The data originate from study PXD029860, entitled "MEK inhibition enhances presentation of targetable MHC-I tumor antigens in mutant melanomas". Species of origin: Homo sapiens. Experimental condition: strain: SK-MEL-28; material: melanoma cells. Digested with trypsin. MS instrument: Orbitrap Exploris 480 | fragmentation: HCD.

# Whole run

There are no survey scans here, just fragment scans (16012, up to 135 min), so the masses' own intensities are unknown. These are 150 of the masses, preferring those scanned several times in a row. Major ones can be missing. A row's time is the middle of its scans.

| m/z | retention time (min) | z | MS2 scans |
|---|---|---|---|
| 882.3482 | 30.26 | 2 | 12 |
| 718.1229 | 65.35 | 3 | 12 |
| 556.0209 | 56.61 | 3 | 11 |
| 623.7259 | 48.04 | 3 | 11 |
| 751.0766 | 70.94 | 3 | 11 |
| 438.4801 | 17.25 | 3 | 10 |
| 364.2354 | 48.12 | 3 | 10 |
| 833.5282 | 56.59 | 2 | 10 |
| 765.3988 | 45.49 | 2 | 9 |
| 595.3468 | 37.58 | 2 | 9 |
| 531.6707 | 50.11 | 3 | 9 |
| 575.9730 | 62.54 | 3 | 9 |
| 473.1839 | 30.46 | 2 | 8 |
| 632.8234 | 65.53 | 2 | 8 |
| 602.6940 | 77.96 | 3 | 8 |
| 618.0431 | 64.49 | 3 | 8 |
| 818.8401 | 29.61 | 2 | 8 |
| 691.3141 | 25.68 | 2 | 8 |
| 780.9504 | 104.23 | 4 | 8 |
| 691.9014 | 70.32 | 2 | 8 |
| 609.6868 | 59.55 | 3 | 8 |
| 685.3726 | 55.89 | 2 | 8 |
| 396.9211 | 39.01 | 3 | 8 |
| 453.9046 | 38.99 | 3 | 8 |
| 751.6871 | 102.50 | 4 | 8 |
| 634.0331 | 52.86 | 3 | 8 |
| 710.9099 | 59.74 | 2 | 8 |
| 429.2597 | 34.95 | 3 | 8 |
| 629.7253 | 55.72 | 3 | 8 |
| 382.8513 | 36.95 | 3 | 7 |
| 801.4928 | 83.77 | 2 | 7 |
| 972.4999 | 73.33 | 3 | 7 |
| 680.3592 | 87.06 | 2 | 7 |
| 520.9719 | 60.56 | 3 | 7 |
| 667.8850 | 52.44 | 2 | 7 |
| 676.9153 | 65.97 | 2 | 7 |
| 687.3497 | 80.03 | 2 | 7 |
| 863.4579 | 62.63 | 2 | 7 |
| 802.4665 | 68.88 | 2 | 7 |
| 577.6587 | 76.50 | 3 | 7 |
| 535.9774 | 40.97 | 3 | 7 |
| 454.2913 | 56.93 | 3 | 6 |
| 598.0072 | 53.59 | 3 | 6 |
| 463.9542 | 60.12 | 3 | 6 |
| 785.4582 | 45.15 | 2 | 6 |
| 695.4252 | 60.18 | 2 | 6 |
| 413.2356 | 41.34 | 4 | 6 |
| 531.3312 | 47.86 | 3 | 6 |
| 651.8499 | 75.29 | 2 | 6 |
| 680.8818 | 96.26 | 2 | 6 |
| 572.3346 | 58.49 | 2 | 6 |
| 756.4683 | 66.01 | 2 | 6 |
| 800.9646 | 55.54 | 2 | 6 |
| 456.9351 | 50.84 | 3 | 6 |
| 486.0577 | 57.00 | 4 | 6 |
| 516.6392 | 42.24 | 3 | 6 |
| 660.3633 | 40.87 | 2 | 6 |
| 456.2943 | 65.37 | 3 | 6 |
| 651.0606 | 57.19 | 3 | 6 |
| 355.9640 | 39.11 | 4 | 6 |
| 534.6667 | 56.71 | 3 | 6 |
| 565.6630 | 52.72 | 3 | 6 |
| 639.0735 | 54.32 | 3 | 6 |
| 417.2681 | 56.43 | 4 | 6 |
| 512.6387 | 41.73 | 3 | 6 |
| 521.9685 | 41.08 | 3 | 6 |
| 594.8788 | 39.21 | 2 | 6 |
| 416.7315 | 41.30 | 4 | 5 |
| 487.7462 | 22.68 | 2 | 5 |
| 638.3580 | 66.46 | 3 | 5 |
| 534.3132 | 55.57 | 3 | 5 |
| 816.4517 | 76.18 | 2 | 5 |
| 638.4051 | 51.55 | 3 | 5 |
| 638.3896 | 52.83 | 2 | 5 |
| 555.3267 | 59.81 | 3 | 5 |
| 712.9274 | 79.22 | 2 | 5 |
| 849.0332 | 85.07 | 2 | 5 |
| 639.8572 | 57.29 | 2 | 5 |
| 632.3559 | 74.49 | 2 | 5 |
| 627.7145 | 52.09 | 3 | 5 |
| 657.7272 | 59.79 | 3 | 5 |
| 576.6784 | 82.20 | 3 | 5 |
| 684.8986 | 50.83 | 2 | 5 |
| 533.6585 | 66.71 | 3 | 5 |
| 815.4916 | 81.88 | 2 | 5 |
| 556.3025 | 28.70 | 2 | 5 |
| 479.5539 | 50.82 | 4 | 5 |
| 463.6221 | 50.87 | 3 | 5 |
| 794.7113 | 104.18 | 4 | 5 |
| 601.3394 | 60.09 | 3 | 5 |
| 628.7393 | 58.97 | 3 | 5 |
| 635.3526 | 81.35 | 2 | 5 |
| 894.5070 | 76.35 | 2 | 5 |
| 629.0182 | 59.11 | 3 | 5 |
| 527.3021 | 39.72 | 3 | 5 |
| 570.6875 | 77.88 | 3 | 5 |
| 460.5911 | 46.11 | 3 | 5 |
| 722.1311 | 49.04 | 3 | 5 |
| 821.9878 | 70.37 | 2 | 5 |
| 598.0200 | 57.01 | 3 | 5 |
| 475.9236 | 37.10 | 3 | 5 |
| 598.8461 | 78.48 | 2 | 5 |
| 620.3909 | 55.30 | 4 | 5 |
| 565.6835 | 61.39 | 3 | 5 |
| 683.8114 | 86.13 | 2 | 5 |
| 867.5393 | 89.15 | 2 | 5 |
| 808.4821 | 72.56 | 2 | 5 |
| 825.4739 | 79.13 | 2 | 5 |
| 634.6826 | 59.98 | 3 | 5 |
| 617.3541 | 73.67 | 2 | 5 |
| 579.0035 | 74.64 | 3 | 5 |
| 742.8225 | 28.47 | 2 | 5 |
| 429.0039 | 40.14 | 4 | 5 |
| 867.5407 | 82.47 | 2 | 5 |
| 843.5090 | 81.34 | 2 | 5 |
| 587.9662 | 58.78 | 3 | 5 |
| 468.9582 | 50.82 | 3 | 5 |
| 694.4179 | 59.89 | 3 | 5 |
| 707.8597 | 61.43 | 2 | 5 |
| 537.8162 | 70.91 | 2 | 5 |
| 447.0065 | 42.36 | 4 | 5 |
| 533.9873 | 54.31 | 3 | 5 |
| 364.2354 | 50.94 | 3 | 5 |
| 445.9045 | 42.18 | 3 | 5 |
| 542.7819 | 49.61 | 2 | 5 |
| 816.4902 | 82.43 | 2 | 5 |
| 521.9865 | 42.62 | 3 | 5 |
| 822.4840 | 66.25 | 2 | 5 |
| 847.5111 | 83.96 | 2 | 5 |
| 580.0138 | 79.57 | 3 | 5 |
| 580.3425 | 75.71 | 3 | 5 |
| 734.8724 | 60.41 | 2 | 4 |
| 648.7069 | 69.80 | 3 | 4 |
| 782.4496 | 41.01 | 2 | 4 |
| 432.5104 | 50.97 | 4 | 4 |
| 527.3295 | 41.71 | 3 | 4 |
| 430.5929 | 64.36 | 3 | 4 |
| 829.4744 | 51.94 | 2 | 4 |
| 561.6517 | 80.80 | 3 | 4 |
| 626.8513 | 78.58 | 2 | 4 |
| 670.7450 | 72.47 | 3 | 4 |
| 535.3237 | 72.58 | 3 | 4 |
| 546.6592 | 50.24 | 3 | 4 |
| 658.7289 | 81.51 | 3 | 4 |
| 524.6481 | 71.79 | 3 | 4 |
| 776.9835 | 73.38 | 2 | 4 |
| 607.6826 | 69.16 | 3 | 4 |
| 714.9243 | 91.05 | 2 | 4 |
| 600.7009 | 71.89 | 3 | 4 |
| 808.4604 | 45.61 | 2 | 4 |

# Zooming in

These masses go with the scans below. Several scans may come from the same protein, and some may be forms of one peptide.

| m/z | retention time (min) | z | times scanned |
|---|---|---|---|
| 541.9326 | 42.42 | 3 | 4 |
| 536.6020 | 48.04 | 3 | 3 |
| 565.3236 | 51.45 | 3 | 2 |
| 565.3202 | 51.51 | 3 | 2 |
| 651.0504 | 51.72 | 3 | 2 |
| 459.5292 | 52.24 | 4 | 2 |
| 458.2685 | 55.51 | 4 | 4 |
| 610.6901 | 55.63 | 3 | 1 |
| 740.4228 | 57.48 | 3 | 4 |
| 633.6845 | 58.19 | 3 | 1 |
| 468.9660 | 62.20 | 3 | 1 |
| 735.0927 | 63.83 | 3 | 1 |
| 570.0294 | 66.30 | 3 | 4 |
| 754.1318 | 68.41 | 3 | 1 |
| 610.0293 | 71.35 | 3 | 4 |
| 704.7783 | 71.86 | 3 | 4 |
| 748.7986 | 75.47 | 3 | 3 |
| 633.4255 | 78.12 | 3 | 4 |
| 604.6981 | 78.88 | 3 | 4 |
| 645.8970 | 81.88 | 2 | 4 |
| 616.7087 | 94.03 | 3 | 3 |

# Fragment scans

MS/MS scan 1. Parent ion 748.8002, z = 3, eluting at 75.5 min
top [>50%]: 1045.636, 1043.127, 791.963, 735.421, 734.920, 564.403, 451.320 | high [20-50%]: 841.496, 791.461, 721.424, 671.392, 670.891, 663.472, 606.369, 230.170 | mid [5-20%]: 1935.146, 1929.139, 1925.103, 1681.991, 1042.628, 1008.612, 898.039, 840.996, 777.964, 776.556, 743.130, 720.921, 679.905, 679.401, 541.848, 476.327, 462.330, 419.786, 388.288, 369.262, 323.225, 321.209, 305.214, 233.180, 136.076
Peptide call: (+304.21)-K(+304.21)TIMEEQLVLK(+304.21)
Chance of being right: 99%
Source protein: Complex I assembly factor ACAD9, mitochondrial (ACAD9, Q9H845)
Peak annotations:
735.421,b7(2+) isotope
564.403,y2
451.320,y1
734.920,b7(2+)
663.472,y3
671.392,b6(2+) isotope
791.461,b8(2+)
670.891,b6(2+)
606.369,b5(2+)
305.214,intact tag
476.327,b3(2+)
776.556,y4
541.848,b4(2+)
840.996,b9(2+)
419.786,b2(2+)
369.262,b1(2+)

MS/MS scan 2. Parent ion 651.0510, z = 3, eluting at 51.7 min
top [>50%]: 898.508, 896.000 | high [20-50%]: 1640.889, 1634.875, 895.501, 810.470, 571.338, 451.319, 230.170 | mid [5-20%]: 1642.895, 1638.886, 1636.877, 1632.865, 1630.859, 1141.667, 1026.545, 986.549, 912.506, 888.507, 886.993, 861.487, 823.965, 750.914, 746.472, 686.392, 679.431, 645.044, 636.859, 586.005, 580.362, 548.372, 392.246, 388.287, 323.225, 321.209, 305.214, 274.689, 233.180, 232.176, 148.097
Peptide call: (+304.21)-STK(+304.21)TDMVEK(+304.21)
Chance of being right: 99%
Source protein: Unconventional myosin-Id (MYO1D, O94832)
Peak annotations:
571.338,b5(2+)
451.319,y1
810.470,y4
305.214,intact tag
580.362,y2
686.392,b7(2+)
636.859,b6(2+)
750.914,b8(2+)
679.431,y3
392.246,b1
1026.545,y6
645.044,precursor-H2O(3+)
1141.667,b5

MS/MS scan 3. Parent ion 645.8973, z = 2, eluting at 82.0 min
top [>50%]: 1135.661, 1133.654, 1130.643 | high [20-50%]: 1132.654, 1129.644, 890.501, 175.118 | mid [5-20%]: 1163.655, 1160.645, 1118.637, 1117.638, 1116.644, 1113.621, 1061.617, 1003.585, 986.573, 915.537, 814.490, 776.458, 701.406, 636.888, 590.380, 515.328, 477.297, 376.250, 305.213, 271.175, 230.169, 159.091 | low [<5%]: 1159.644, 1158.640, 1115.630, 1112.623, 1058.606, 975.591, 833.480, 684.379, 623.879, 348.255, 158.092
Peptide call: (+304.21)-ATLWGGLLR
Chance of being right: 99%
Source protein: Transmembrane protein 9B (TMEM9B, Q9NQ34)
Peak annotations:
175.118,y1
890.501,b6
590.380,b3
1003.585,b7
915.537,y8
376.250,b1
271.175,y2-NH3
477.297,b2
701.406,y6
776.458,b4
159.091,immonium W
515.328,y5
636.888,precursor-H2O(2+)
305.213,intact tag
814.490,y7
833.480,b5
348.255,a1
975.591,a7
158.092,y1-NH3
684.379,y6-NH3

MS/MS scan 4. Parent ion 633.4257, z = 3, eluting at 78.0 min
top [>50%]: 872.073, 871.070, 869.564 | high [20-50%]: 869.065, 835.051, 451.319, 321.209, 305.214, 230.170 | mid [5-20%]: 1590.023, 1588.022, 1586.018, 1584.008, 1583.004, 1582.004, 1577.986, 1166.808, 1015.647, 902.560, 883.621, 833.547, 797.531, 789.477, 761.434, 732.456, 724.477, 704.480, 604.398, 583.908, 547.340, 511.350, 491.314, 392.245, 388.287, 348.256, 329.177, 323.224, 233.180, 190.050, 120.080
Peptide call: (+304.21)-SVLQGLLK(+304.21)K(+304.21)
Chance of being right: 99%
Source protein: Zinc finger MIZ domain-containing protein 2 (ZMIZ2, Q8NF64) (or a close relative)
Peak annotations:
451.319,y1
305.214,intact tag
604.398,b3
392.245,b1
724.477,b8(2+)
491.314,b2
732.456,b4
902.560,b6
704.480,y7(2+)
789.477,b5
583.908,y5(2+)
1166.808,y5
883.621,y2
1015.647,b7

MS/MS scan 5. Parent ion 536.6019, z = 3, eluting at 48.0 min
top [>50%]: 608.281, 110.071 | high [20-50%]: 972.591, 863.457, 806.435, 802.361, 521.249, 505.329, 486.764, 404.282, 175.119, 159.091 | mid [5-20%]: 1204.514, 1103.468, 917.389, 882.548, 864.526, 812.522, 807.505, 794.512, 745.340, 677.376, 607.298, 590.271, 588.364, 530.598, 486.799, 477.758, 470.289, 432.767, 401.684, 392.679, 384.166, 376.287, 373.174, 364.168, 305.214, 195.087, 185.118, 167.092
Peptide call: (+304.21)-VTWDGHSGSMAR
Chance of being right: 99%
Source protein: Splicing factor 3A subunit 1 (SF3A1, Q15459)
Peak annotations:
110.071,immonium H
608.281,y6
521.249,y5
863.457,b5
404.282,b1
505.329,b2
806.435,b4
802.361,y8
159.091,immonium W
175.119,y1
1204.514,y11
917.389,y9
530.598,precursor-H2O(3+)
195.087,internal GH
373.174,y7(2+)
167.092,internal GH-CO
745.340,y7
1103.468,y10
364.168,y7-H2O(2+)
401.684,y8(2+)
376.287,a1
392.679,y8-H2O(2+)
607.298,b9-H2O(2+)
590.271,y6-H2O
305.214,intact tag

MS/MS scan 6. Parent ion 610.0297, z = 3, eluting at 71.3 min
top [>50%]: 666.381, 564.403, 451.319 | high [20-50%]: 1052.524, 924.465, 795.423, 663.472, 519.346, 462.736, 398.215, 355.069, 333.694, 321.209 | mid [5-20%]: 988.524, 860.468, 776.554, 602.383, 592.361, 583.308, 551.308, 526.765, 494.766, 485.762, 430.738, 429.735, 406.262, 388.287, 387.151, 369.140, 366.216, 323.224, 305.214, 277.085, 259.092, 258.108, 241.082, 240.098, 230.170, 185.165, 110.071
Compared with scan 1, the neutral mass is about 416.31 Da lighter. The peaks in common include that scan's y1, y2, y3 and y4.
Peptide call: (+304.21)-TIM(+15.99)EEQLVLK(+304.21)
Chance of being right: 99%
Source protein: Complex I assembly factor ACAD9, mitochondrial (ACAD9, Q9H845)
Peak annotations:
564.403,y2
451.319,y1
666.381,b3
519.346,b2
663.472,y3
795.423,b4
924.465,b5
1052.524,b6
406.262,b1
259.092,internal EE
776.554,y4
305.214,intact tag
241.082,internal EE-H2O
277.085,internal M(+15.99)E
258.108,internal EQ
240.098,internal EQ-H2O
602.383,b3-CH4SO
369.140,internal EEQ-H2O
988.524,b6-CH4SO
860.468,b5-CH4SO
387.151,internal EEQ

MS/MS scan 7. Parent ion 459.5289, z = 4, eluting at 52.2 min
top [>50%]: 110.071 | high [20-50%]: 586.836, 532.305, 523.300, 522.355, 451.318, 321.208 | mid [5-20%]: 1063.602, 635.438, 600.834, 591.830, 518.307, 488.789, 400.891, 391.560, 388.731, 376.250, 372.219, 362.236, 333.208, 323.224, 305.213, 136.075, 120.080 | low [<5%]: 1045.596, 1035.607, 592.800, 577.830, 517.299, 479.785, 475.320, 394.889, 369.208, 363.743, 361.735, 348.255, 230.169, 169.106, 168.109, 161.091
Peptide call: (+304.21)-RTVDLSSHLAK(+304.21)
Chance of being right: 99%
Source protein: Dolichyl-diphosphooligosaccharide--protein glycosyltransferase subunit 1 (RPN1, P04843)
Peak annotations:
110.071,immonium H
532.305,b7(2+)
522.355,y2
451.318,y1
523.300,b7-H2O(2+)
600.834,b8(2+)
388.731,b4(2+)
305.213,intact tag
488.789,b6(2+)
635.438,y3
591.830,b8-H2O(2+)
1063.602,b7
400.891,b8(3+)
479.785,b6-H2O(2+)
1045.596,b7-H2O
1035.607,a7

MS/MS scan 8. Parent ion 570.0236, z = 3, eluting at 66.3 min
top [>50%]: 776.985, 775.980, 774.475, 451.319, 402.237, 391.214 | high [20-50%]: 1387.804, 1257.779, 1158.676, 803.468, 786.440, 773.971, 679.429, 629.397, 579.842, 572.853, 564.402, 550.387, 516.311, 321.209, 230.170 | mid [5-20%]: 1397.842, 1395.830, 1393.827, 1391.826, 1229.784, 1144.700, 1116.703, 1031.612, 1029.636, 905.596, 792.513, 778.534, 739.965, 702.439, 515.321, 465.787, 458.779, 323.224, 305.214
Peptide call: (+304.21)-RINDIIEVK(+304.21)
Chance of being right: 99%
Source protein: Unconventional myosin-Id (MYO1D, O94832)
Peak annotations:
402.237,b4(2+)
451.319,y1
579.842,b7(2+)
1158.676,b7
679.429,y3
803.468,b4
550.387,y2
786.440,b4-NH3
305.214,intact tag
458.779,b5(2+)
905.596,y5
515.321,b6(2+)
792.513,y4
1029.636,b6

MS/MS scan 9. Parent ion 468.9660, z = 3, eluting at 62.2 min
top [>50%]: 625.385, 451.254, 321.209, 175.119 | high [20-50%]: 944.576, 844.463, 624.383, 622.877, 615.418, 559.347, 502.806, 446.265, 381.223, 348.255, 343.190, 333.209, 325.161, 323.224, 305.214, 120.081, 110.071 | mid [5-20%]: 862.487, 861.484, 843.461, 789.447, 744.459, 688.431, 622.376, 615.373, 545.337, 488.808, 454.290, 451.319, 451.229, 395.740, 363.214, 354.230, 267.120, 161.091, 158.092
Peptide call: (+304.21)-RTVETLLLR
Chance of being right: 99%
Source protein: Complex I assembly factor ACAD9, mitochondrial (ACAD9, Q9H845)
Peak annotations:
175.119,y1
559.347,b7(2+)
502.806,b6(2+)
305.214,intact tag
615.418,y5
944.576,y8
446.265,b5(2+)
545.337,b2-NH3
744.459,y6
158.092,y1-NH3
395.740,b4(2+)

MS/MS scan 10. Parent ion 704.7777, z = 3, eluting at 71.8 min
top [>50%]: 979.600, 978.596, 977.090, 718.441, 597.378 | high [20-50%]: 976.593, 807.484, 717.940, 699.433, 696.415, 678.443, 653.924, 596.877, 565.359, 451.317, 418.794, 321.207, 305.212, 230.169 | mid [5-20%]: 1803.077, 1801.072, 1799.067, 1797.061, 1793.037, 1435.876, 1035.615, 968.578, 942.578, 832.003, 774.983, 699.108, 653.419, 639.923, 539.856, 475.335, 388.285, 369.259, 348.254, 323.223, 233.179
Peptide call: (+304.21)-K(+304.21)VLENIELNK(+304.21)
Chance of being right: 99%
Source protein: Eukaryotic translation initiation factor 3 subunit L (EIF3L, Q9Y262)
Peak annotations:
718.441,b7(2+) isotope
597.378,b5(2+) isotope
596.877,b5(2+)
565.359,y2
717.940,b7(2+)
807.484,y4
678.443,y3
653.924,b6(2+) isotope
451.317,y1
305.212,intact tag
418.794,b2(2+)
539.856,b4(2+)
653.419,b6(2+)
475.335,b3(2+)
369.259,b1(2+)

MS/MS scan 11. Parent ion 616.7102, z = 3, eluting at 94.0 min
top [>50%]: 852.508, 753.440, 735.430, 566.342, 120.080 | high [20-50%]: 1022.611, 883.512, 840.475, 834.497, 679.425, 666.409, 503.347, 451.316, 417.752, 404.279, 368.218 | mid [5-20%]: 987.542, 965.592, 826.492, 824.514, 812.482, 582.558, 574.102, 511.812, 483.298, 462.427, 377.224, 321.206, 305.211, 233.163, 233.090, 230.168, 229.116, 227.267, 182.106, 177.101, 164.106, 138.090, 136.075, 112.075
Peptide call: (+304.21)-VVYSVIGFIDK(+304.21)
Chance of being right: 99%
Source protein: Unconventional myosin-Id (MYO1D, O94832)
Peak annotations:
566.342,y2
120.080,immonium F
852.508,b5
735.430,b4-H2O
753.440,b4
679.425,y3
451.316,y1
883.512,y5
503.347,b2
1022.611,b7
834.497,b5-H2O
404.279,b1
666.409,b3
136.075,immonium Y
824.514,a5
826.492,y4
965.592,b6
229.116,internal ID
305.211,intact tag

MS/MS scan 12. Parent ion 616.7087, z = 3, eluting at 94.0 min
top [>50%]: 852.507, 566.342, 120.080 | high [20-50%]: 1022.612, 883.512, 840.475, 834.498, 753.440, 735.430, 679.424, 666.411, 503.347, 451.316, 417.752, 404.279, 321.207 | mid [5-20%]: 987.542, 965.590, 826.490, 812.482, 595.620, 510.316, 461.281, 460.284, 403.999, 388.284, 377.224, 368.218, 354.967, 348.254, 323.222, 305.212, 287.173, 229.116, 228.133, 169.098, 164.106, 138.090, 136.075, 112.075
The same precursor as scan 11 and at about the same time. Recurring here: scan 11's b5, b6, b7, y1, y2, y3, y4 and y5.
Peptide call: (+304.21)-VVYSVIGFIDK(+304.21)
Chance of being right: 99%
Source protein: Unconventional myosin-Id (MYO1D, O94832)
Peak annotations:
120.080,immonium F
566.342,y2
852.507,b5
735.430,b4-H2O
451.316,y1
753.440,b4
503.347,b2
679.424,y3
883.512,y5
666.411,b3
1022.612,b7
834.498,b5-H2O
404.279,b1
136.075,immonium Y
305.212,intact tag
965.590,b6
229.116,internal ID
826.490,y4

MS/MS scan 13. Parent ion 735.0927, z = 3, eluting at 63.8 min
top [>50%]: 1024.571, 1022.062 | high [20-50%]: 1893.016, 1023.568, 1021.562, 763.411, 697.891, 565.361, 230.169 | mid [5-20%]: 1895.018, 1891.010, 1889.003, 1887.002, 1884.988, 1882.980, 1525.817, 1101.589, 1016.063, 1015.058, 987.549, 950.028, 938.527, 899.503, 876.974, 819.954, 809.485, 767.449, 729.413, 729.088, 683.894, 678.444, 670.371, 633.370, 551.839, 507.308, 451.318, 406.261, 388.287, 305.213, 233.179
Peptide call: (+304.21)-TTYK(+304.21)YEMINK(+304.21)
Chance of being right: 99%
Source protein: Eukaryotic translation initiation factor 3 subunit L (EIF3L, Q9Y262)
Peak annotations:
565.361,y2
697.891,b6(2+)
763.411,b7(2+)
678.444,y3
809.485,y4
305.213,intact tag
451.318,y1
819.954,b8(2+)
1101.589,y6
551.839,b4(2+)
876.974,b9(2+)
938.527,y5
633.370,b5(2+)
406.261,b1
899.503,y9(2+)
729.088,precursor-H2O(3+)
507.308,b2
767.449,y7(2+)
670.371,b3
1525.817,b7
729.413,precursor-NH3(3+)

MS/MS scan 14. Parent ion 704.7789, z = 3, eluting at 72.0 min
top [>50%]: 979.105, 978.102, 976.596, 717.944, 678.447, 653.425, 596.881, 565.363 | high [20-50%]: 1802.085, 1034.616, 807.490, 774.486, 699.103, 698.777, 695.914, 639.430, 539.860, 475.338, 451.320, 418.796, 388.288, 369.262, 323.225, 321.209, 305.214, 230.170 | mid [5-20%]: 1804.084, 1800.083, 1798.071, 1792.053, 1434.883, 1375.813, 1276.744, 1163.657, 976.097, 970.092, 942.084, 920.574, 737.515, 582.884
The same precursor as scan 10 and at about the same time. Recurring here: that scan's b4(2+), b5(2+), b6(2+), b7(2+), y1, y2, y3 and y4.
Peptide call: (+304.21)-K(+304.21)VLENIELNK(+304.21)
Chance of being right: 99%
Source protein: Eukaryotic translation initiation factor 3 subunit L (EIF3L, Q9Y262)
Peak annotations:
596.881,b5(2+)
717.944,b7(2+)
653.425,b6(2+)
678.447,y3
565.363,y2
807.490,y4
699.103,precursor-NH3(3+)
539.860,b4(2+)
451.320,y1
305.214,intact tag
418.796,b2(2+)
475.338,b3(2+)
698.777,precursor-H2O(3+)
774.486,b8(2+)
369.262,b1(2+)
1034.616,y6
920.574,y5
1276.744,y8
1163.657,y7
737.515,b1
1434.883,b7
1375.813,y9

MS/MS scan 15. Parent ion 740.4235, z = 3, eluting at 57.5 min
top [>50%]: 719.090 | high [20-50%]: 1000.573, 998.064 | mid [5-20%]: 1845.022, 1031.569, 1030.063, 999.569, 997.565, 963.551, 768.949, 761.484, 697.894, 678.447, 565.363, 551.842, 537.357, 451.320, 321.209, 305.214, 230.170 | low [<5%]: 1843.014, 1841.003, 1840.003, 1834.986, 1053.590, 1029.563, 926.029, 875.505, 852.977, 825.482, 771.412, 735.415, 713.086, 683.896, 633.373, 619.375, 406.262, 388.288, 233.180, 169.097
Against scan 13, the neutral mass is about 15.99 Da heavier. The peaks in common include scan 13's b1, b4(2+), b5(2+), b6(2+), y1, y2 and y3. Shifted by that mass, divided by the ion's charge: that scan's b7(2+) to 771.412, y4 to 825.482.
Peptide call: (+304.21)-TTYK(+304.21)YEM(+15.99)INK(+304.21)
Chance of being right: 90%
Source protein: Eukaryotic translation initiation factor 3 subunit L (EIF3L, Q9Y262)
Peak annotations:
719.090,precursor-CH4SO(3+)
697.894,b6(2+)
565.363,y2
451.320,y1
305.214,intact tag
761.484,y4-CH4SO
551.842,b4(2+)
678.447,y3
406.262,b1
633.373,b5(2+)
1053.590,y6-CH4SO
771.412,b7(2+)
825.482,y4

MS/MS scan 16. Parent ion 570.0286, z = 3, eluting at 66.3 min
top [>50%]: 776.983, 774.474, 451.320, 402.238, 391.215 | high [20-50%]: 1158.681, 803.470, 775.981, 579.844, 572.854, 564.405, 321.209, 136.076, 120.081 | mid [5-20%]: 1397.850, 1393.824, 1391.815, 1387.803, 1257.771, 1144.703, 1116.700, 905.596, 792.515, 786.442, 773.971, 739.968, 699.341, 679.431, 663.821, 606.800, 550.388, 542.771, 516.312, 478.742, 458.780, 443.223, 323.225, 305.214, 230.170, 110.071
Same precursor as scan 8 and at about the same time. Shared peaks include that scan's b5(2+), b7, b7(2+), y1, y2, y3, y4 and y5.
Peptide call: (+304.21)-RINDIIEVK(+304.21)
Chance of being right: 99%
Source protein: Unconventional myosin-Id (MYO1D, O94832)
Peak annotations:
402.238,b4(2+)
451.320,y1
579.844,b7(2+)
1158.681,b7
803.470,b4
679.431,y3
550.388,y2
305.214,intact tag
786.442,b4-NH3
905.596,y5
458.780,b5(2+)
792.515,y4

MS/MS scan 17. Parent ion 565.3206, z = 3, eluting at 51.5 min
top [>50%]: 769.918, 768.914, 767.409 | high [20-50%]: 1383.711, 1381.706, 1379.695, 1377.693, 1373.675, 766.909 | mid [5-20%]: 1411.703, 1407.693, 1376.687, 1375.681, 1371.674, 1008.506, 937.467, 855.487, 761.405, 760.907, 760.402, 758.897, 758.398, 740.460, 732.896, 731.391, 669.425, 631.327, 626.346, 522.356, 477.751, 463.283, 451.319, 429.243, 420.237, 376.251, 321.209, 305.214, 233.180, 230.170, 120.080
Peptide call: (+304.21)-ASYGRDAFAK(+304.21)
Chance of being right: 99%
Source protein: Unconventional myosin-Id (MYO1D, O94832)
Peak annotations:
522.356,y2
451.319,y1
477.751,b6(2+)
120.080,immonium F
305.214,intact tag
740.460,y4
669.425,y3
937.467,b6-NH3
376.251,b1
463.283,b2
855.487,y5
1008.506,b7-NH3
420.237,b5(2+)
626.346,b3

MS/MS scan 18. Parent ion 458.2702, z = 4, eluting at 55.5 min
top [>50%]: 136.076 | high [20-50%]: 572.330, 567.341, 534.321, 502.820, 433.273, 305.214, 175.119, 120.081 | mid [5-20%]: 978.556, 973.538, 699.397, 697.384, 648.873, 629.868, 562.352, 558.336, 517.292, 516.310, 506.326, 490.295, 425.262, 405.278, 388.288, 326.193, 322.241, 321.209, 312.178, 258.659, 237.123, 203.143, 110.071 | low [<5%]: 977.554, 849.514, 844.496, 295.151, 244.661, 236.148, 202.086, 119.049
Peptide call: (+304.21)-QTYEK(+304.21)FLHR
Chance of being right: 99%
Source protein: Unconventional myosin-Id (MYO1D, O94832)
Peak annotations:
136.076,immonium Y
433.273,b1
534.321,b2
567.341,y6(2+)
502.820,y5(2+)
305.214,intact tag
175.119,y1
572.330,y4
120.081,immonium F
312.178,y2
425.262,y3
516.310,b2-H2O
648.873,y7(2+)
558.336,y6-H2O(2+)
110.071,immonium H
629.868,b5(2+)
697.384,b3
405.278,a1
506.326,a2
699.397,y8(2+)
562.352,internal EK(+304.21)
517.292,b2-NH3
295.151,y2-NH3

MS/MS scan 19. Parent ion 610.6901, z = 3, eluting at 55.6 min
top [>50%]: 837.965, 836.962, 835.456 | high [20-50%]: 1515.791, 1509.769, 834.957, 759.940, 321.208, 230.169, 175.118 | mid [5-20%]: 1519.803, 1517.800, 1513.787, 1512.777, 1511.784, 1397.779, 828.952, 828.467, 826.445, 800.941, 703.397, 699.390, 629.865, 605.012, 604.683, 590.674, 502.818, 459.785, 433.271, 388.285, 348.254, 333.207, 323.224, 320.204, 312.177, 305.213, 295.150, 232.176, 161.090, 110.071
The same neutral mass as scan 18, at another charge and at about the same time. The peaks in common include scan 18's b1, b5(2+), y1, y2, y5(2+) and y8(2+).
Peptide call: (+304.21)-QTYEK(+304.21)FLHR
Chance of being right: 99%
Source protein: Unconventional myosin-Id (MYO1D, O94832)
Peak annotations:
175.118,y1
759.940,b7(2+)
703.397,b6(2+)
110.071,immonium H
305.213,intact tag
629.865,b5(2+)
433.271,b1
605.012,precursor-NH3(3+)
828.467,b8(2+)
502.818,y5(2+)
699.390,y8(2+)
312.177,y2
1397.779,y8
604.683,precursor-H2O(3+)
295.150,y2-NH3

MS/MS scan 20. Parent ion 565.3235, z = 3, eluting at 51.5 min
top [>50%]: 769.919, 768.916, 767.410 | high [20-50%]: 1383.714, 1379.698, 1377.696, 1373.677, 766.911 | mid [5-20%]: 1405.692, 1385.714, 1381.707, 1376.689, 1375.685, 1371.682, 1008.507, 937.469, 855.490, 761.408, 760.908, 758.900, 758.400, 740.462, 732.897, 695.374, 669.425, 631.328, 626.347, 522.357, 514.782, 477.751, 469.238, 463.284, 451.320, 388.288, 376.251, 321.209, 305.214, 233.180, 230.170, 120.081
Same precursor as scan 17 and at about the same time. Shared peaks include that scan's b2, b3, b6(2+), y1, y2, y3, y4 and y5.
Peptide call: (+304.21)-ASYGRDAFAK(+304.21)
Chance of being right: 99%
Source protein: Unconventional myosin-Id (MYO1D, O94832)
Peak annotations:
522.357,y2
451.320,y1
120.081,immonium F
477.751,b6(2+)
937.469,b6-NH3
305.214,intact tag
669.425,y3
740.462,y4
376.251,b1
463.284,b2
1008.507,b7-NH3
626.347,b3
855.490,y5
469.238,b6-NH3(2+)

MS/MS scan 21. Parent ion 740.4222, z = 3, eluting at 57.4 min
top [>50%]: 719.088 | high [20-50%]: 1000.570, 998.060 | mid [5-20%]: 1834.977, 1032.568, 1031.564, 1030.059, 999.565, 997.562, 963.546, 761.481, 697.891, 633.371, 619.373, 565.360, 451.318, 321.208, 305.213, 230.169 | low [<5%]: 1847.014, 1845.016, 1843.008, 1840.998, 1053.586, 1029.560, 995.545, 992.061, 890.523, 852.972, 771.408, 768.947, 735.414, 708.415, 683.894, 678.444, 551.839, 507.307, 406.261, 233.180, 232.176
Same precursor as scan 15 and at about the same time. Recurring here: scan 15's b1, b4(2+), b5(2+), b6(2+), b7(2+), y1, y2 and y3.
Peptide call: (+304.21)-TTYK(+304.21)YEM(+15.99)INK(+304.21)
Chance of being right: 90%
Source protein: Eukaryotic translation initiation factor 3 subunit L (EIF3L, Q9Y262)
Peak annotations:
719.088,precursor-CH4SO(3+)
697.891,b6(2+)
565.360,y2
451.318,y1
761.481,y4-CH4SO
633.371,b5(2+)
305.213,intact tag
678.444,y3
551.839,b4(2+)
406.261,b1
771.408,b7(2+)
1053.586,y6-CH4SO
890.523,y5-CH4SO
507.307,b2

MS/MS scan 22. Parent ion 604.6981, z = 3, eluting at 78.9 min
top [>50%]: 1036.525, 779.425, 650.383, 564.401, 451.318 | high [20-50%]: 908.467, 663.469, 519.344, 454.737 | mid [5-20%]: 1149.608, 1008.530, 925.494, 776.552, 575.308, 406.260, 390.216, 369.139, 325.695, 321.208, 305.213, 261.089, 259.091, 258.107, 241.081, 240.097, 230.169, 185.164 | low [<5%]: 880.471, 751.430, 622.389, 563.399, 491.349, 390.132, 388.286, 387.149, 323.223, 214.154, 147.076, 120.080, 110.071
Compared with scan 6, the neutral mass is about 15.99 Da lighter. Recurring here: that scan's b1, b2, y1, y2, y3 and y4. Shifted by that mass: scan 6's b3 to 650.383, b4 to 779.425, b5 to 908.467, b6 to 1036.525.
Peptide call: (+304.21)-TIMEEQLVLK(+304.21)
Chance of being right: 99%
Source protein: Complex I assembly factor ACAD9, mitochondrial (ACAD9, Q9H845)
Peak annotations:
564.401,y2
779.425,b4
451.318,y1
650.383,b3
1036.525,b6
519.344,b2
663.469,y3
908.467,b5
240.097,internal EQ-H2O
259.091,internal EE
258.107,internal EQ
241.081,internal EE-H2O
406.260,b1
776.552,y4
305.213,intact tag
261.089,internal ME
1008.530,a6
369.139,internal EEQ-H2O
1149.608,b7
390.132,internal MEE
387.149,internal EEQ
751.430,a4
880.471,a5
622.389,a3
491.349,a2

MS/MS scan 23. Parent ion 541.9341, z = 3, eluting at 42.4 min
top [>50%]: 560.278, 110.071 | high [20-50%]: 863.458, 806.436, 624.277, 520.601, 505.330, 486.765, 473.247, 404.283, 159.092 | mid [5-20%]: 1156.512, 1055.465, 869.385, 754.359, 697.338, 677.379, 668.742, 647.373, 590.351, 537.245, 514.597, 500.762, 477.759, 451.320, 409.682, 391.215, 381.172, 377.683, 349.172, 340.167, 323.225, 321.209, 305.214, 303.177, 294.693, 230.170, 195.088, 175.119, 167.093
Compared with scan 5, the neutral mass is about 16.00 Da heavier. The peaks in common include that scan's b1, b2, b4, b5 and y1. Moved by the same mass, divided by the ion's charge: scan 5's y5 to 537.245, y6 to 624.277, y7(2+) to 381.172, y8(2+) to 409.682.
Peptide call: (+304.21)-VTWDGHSGSM(+15.99)AR
Chance of being right: 99%
Source protein: Splicing factor 3A subunit 1 (SF3A1, Q15459)
Peak annotations:
110.071,immonium H
560.278,y6-CH4SO
863.458,b5
624.277,y6
806.436,b4
505.330,b2
404.283,b1
473.247,y5-CH4SO
520.601,precursor-CH4SO(3+)
159.092,immonium W
754.359,y8-CH4SO
195.088,internal GH
537.245,y5
1156.512,y11-CH4SO
869.385,y9-CH4SO
305.214,intact tag
167.093,internal GH-CO
175.119,y1
349.172,y7-CH4SO(2+)
381.172,y7(2+)
697.338,y7-CH4SO
377.683,y8-CH4SO(2+)
1055.465,y10-CH4SO
500.762,b6(2+)
409.682,y8(2+)

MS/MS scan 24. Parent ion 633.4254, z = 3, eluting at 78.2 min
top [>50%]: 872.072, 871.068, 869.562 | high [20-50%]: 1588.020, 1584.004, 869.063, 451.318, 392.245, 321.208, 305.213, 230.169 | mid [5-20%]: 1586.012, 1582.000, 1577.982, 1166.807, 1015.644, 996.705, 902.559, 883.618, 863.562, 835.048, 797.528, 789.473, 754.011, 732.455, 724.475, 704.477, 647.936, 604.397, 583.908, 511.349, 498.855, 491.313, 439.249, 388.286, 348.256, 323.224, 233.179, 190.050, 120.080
The same precursor as scan 4 and at about the same time. Recurring here: that scan's b6, b7, b8(2+), y1, y2, y5, y5(2+) and y7(2+).
Peptide call: (+304.21)-SVLQGLLK(+304.21)K(+304.21)
Chance of being right: 99%
Source protein: Zinc finger MIZ domain-containing protein 2 (ZMIZ2, Q8NF64) (or a close relative)
Peak annotations:
451.318,y1
305.213,intact tag
392.245,b1
491.313,b2
604.397,b3
902.559,b6
1166.807,y5
724.475,b8(2+)
732.455,b4
704.477,y7(2+)
883.618,y2
1015.644,b7
789.473,b5
583.908,y5(2+)
754.011,y8(2+)
647.936,y6(2+)
498.855,y3(2+)
996.705,y3

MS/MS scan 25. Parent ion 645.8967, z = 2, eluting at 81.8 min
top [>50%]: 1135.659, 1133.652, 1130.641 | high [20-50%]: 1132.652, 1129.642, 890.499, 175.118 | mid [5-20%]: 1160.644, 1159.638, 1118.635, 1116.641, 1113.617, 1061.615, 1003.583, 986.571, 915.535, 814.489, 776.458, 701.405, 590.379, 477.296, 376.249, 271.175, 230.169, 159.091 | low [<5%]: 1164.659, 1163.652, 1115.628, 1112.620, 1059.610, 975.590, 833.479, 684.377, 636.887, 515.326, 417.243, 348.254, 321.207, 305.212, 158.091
The same precursor as scan 3 and at about the same time. The peaks in common include scan 3's b5, b6, b7, y1, y5, y6, y7 and y8.
Peptide call: (+304.21)-ATLWGGLLR
Chance of being right: 99%
Source protein: Transmembrane protein 9B (TMEM9B, Q9NQ34)
Peak annotations:
175.118,y1
890.499,b6
590.379,b3
1003.583,b7
915.535,y8
376.249,b1
271.175,y2-NH3
477.296,b2
701.405,y6
776.458,b4
159.091,immonium W
814.489,y7
636.887,precursor-H2O(2+)
158.091,y1-NH3
515.326,y5
348.254,a1
833.479,b5
975.590,a7
305.212,intact tag
684.377,y6-NH3

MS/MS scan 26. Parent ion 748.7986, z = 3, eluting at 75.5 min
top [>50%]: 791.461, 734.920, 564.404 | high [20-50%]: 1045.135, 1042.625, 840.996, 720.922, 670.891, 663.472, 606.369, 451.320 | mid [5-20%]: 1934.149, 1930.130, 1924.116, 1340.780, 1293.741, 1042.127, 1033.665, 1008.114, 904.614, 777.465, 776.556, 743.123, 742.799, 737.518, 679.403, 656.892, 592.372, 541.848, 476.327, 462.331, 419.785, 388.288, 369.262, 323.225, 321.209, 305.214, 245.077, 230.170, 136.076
Same precursor as scan 1 and at about the same time. Recurring here: that scan's b6(2+), b7(2+), b8(2+), b9(2+), y1, y2, y3 and y4.
Peptide call: (+304.21)-K(+304.21)TIMEEQLVLK(+304.21)
Chance of being right: 99%
Source protein: Complex I assembly factor ACAD9, mitochondrial (ACAD9, Q9H845)
Peak annotations:
734.920,b7(2+)
791.461,b8(2+)
564.404,y2
451.320,y1
663.472,y3
670.891,b6(2+)
840.996,b9(2+)
606.369,b5(2+)
776.556,y4
476.327,b3(2+)
305.214,intact tag
541.848,b4(2+)
743.123,precursor-NH3(3+)
419.785,b2(2+)
742.799,precursor-H2O(3+)
904.614,y5
1340.780,b6
1293.741,y8
369.262,b1(2+)
1033.665,y6
737.518,b1

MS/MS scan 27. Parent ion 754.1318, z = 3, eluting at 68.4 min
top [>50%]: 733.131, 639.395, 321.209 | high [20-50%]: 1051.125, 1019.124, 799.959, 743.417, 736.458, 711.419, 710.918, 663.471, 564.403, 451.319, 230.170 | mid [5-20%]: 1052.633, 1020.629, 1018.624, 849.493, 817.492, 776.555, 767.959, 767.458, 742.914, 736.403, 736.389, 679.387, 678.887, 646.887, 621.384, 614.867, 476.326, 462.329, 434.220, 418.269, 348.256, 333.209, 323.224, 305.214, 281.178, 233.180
Against scan 1, this peptide measures about 15.99 Da heavier. Recurring here: scan 1's b3(2+), y1, y2, y3 and y4. Moved by the same mass, divided by the ion's charge: scan 1's b6(2+) to 678.887, b7(2+) to 742.914.
Peptide call: (+304.21)-K(+304.21)TIM(+15.99)EEQLVLK(+304.21)
Chance of being right: 99%
Source protein: Complex I assembly factor ACAD9, mitochondrial (ACAD9, Q9H845)
Peak annotations:
564.403,y2
451.319,y1
663.471,y3
743.417,b7(2+) isotope
742.914,b7(2+)
305.214,intact tag
679.387,b6(2+) isotope
776.555,y4
476.326,b3(2+)
678.887,b6(2+)

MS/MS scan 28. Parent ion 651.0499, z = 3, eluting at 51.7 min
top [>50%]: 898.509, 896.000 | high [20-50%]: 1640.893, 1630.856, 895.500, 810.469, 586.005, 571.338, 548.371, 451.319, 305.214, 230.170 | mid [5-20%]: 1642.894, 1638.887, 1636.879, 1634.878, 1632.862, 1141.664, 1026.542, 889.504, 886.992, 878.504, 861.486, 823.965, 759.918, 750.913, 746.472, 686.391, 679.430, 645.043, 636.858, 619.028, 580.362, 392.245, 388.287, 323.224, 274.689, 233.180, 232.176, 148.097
Same precursor as scan 2 and at about the same time. The peaks in common include that scan's b6(2+), b7(2+), b8(2+), y1, y2, y3, y4 and y6.
Peptide call: (+304.21)-STK(+304.21)TDMVEK(+304.21)
Chance of being right: 99%
Source protein: Unconventional myosin-Id (MYO1D, O94832)
Peak annotations:
571.338,b5(2+)
451.319,y1
810.469,y4
305.214,intact tag
580.362,y2
750.913,b8(2+)
686.391,b7(2+)
636.858,b6(2+)
645.043,precursor-H2O(3+)
392.245,b1
679.430,y3
1026.542,y6
1141.664,b5

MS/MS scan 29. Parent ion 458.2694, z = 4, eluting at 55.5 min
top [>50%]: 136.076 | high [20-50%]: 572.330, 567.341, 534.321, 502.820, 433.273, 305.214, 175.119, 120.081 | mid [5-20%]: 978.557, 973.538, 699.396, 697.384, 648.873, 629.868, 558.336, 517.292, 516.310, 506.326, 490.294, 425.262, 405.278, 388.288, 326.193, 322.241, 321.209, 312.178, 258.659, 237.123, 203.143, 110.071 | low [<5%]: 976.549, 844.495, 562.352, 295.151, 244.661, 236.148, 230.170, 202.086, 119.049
The same neutral mass as scan 19, at another charge and at about the same time. The peaks in common include that scan's b1, b5(2+), y1, y2, y5(2+) and y8(2+).
Peptide call: (+304.21)-QTYEK(+304.21)FLHR
Chance of being right: 99%
Source protein: Unconventional myosin-Id (MYO1D, O94832)
Peak annotations:
136.076,immonium Y
433.273,b1
534.321,b2
567.341,y6(2+)
502.820,y5(2+)
305.214,intact tag
175.119,y1
572.330,y4
120.081,immonium F
425.262,y3
312.178,y2
648.873,y7(2+)
516.310,b2-H2O
558.336,y6-H2O(2+)
629.868,b5(2+)
110.071,immonium H
697.384,b3
405.278,a1
699.396,y8(2+)
506.326,a2
517.292,b2-NH3
562.352,internal EK(+304.21)
295.151,y2-NH3

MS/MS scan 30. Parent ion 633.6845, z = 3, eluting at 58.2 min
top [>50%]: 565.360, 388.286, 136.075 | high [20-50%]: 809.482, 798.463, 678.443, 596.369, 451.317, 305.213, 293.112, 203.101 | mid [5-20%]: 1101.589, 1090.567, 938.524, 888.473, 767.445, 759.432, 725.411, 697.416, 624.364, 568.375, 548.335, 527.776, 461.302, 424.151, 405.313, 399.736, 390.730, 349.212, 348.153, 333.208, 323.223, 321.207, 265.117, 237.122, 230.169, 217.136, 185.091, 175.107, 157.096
Relative to scan 13, the neutral mass is about 304.22 Da lighter. Shared peaks include that scan's y1, y2, y3, y4, y5, y6 and y7(2+). Moved by the same mass, divided by the ion's charge: scan 13's b4(2+) to 399.736.
Peptide call: TTYK(+304.21)YEMINK(+304.21)
Chance of being right: 90%
Source protein: Eukaryotic translation initiation factor 3 subunit L (EIF3L, Q9Y262)
Peak annotations:
136.075,immonium Y
565.360,y2
678.443,y3
596.369,internal YK(+304.21)
809.482,y4
305.213,intact tag
451.317,y1
203.101,b2
798.463,b4
293.112,internal YE
725.411,internal K(+304.21)YE
175.107,a2
697.416,internal TYK(+304.21)
399.736,b4(2+)
938.524,y5
348.153,b3-H2O
265.117,internal TY
185.091,b2-H2O
888.473,internal YK(+304.21)YE
568.375,internal YK(+304.21)-CO
237.122,internal TY-CO
759.432,internal YK(+304.21)Y
1101.589,y6
1090.567,b6
548.335,y2-NH3
390.730,b4-H2O(2+)
767.445,y7(2+)
424.151,internal YEM

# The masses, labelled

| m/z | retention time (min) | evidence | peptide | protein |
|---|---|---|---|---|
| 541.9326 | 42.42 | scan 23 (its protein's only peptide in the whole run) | (+304.21)-VTWDGHSGSM(+15.99)AR | SF3A1 (rests on one peptide) |
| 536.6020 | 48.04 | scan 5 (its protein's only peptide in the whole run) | (+304.21)-VTWDGHSGSMAR | SF3A1 (rests on one peptide) |
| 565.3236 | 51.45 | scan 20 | (+304.21)-ASYGRDAFAK(+304.21) | MYO1D |
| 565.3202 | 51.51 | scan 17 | (+304.21)-ASYGRDAFAK(+304.21) | MYO1D |
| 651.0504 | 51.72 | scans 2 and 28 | (+304.21)-STK(+304.21)TDMVEK(+304.21) | MYO1D |
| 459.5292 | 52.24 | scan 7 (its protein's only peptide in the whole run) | (+304.21)-RTVDLSSHLAK(+304.21) | RPN1 (rests on one peptide) |
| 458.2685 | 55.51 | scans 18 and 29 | (+304.21)-QTYEK(+304.21)FLHR | MYO1D |
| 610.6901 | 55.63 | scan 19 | (+304.21)-QTYEK(+304.21)FLHR | MYO1D |
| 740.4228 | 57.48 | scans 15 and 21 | (+304.21)-TTYK(+304.21)YEM(+15.99)INK(+304.21) | EIF3L |
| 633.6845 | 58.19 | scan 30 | TTYK(+304.21)YEMINK(+304.21) | EIF3L |
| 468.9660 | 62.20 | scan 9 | (+304.21)-RTVETLLLR | ACAD9 |
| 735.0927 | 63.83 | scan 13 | (+304.21)-TTYK(+304.21)YEMINK(+304.21) | EIF3L |
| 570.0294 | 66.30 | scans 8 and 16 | (+304.21)-RINDIIEVK(+304.21) | MYO1D |
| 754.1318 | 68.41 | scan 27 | (+304.21)-K(+304.21)TIM(+15.99)EEQLVLK(+304.21) | ACAD9 |
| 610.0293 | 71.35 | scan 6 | (+304.21)-TIM(+15.99)EEQLVLK(+304.21) | ACAD9 |
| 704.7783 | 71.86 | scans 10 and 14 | (+304.21)-K(+304.21)VLENIELNK(+304.21) | EIF3L |
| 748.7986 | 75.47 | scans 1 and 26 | (+304.21)-K(+304.21)TIMEEQLVLK(+304.21) | ACAD9 |
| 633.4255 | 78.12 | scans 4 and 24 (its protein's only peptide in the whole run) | (+304.21)-SVLQGLLK(+304.21)K(+304.21) | ZMIZ2 (or a close relative) (rests on one peptide) |
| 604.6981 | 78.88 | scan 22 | (+304.21)-TIMEEQLVLK(+304.21) | ACAD9 |
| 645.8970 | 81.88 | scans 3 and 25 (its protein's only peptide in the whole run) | (+304.21)-ATLWGGLLR | TMEM9B (rests on one peptide) |
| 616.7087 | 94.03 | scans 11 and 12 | (+304.21)-VVYSVIGFIDK(+304.21) | MYO1D |

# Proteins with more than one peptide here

- Scans 1, 6, 9, 22, 26 and 27: 3 peptides of Complex I assembly factor ACAD9, mitochondrial (ACAD9, Q9H845). These scans cover residues 510-518 and 521-531 of its 621 residues.
- Scans 2, 8, 11, 12, 16, 17, 18, 19, 20, 28 and 29: 5 peptides of Unconventional myosin-Id (MYO1D, O94832). These scans cover residues 305-313, 336-345, 358-366, 512-522 and 630-638 of its 1006 residues.
- Scans 10, 13, 14, 15, 21 and 30: 2 peptides of Eukaryotic translation initiation factor 3 subunit L (EIF3L, Q9Y262). These scans cover residues 292-301 and 353-362 of its 564 residues.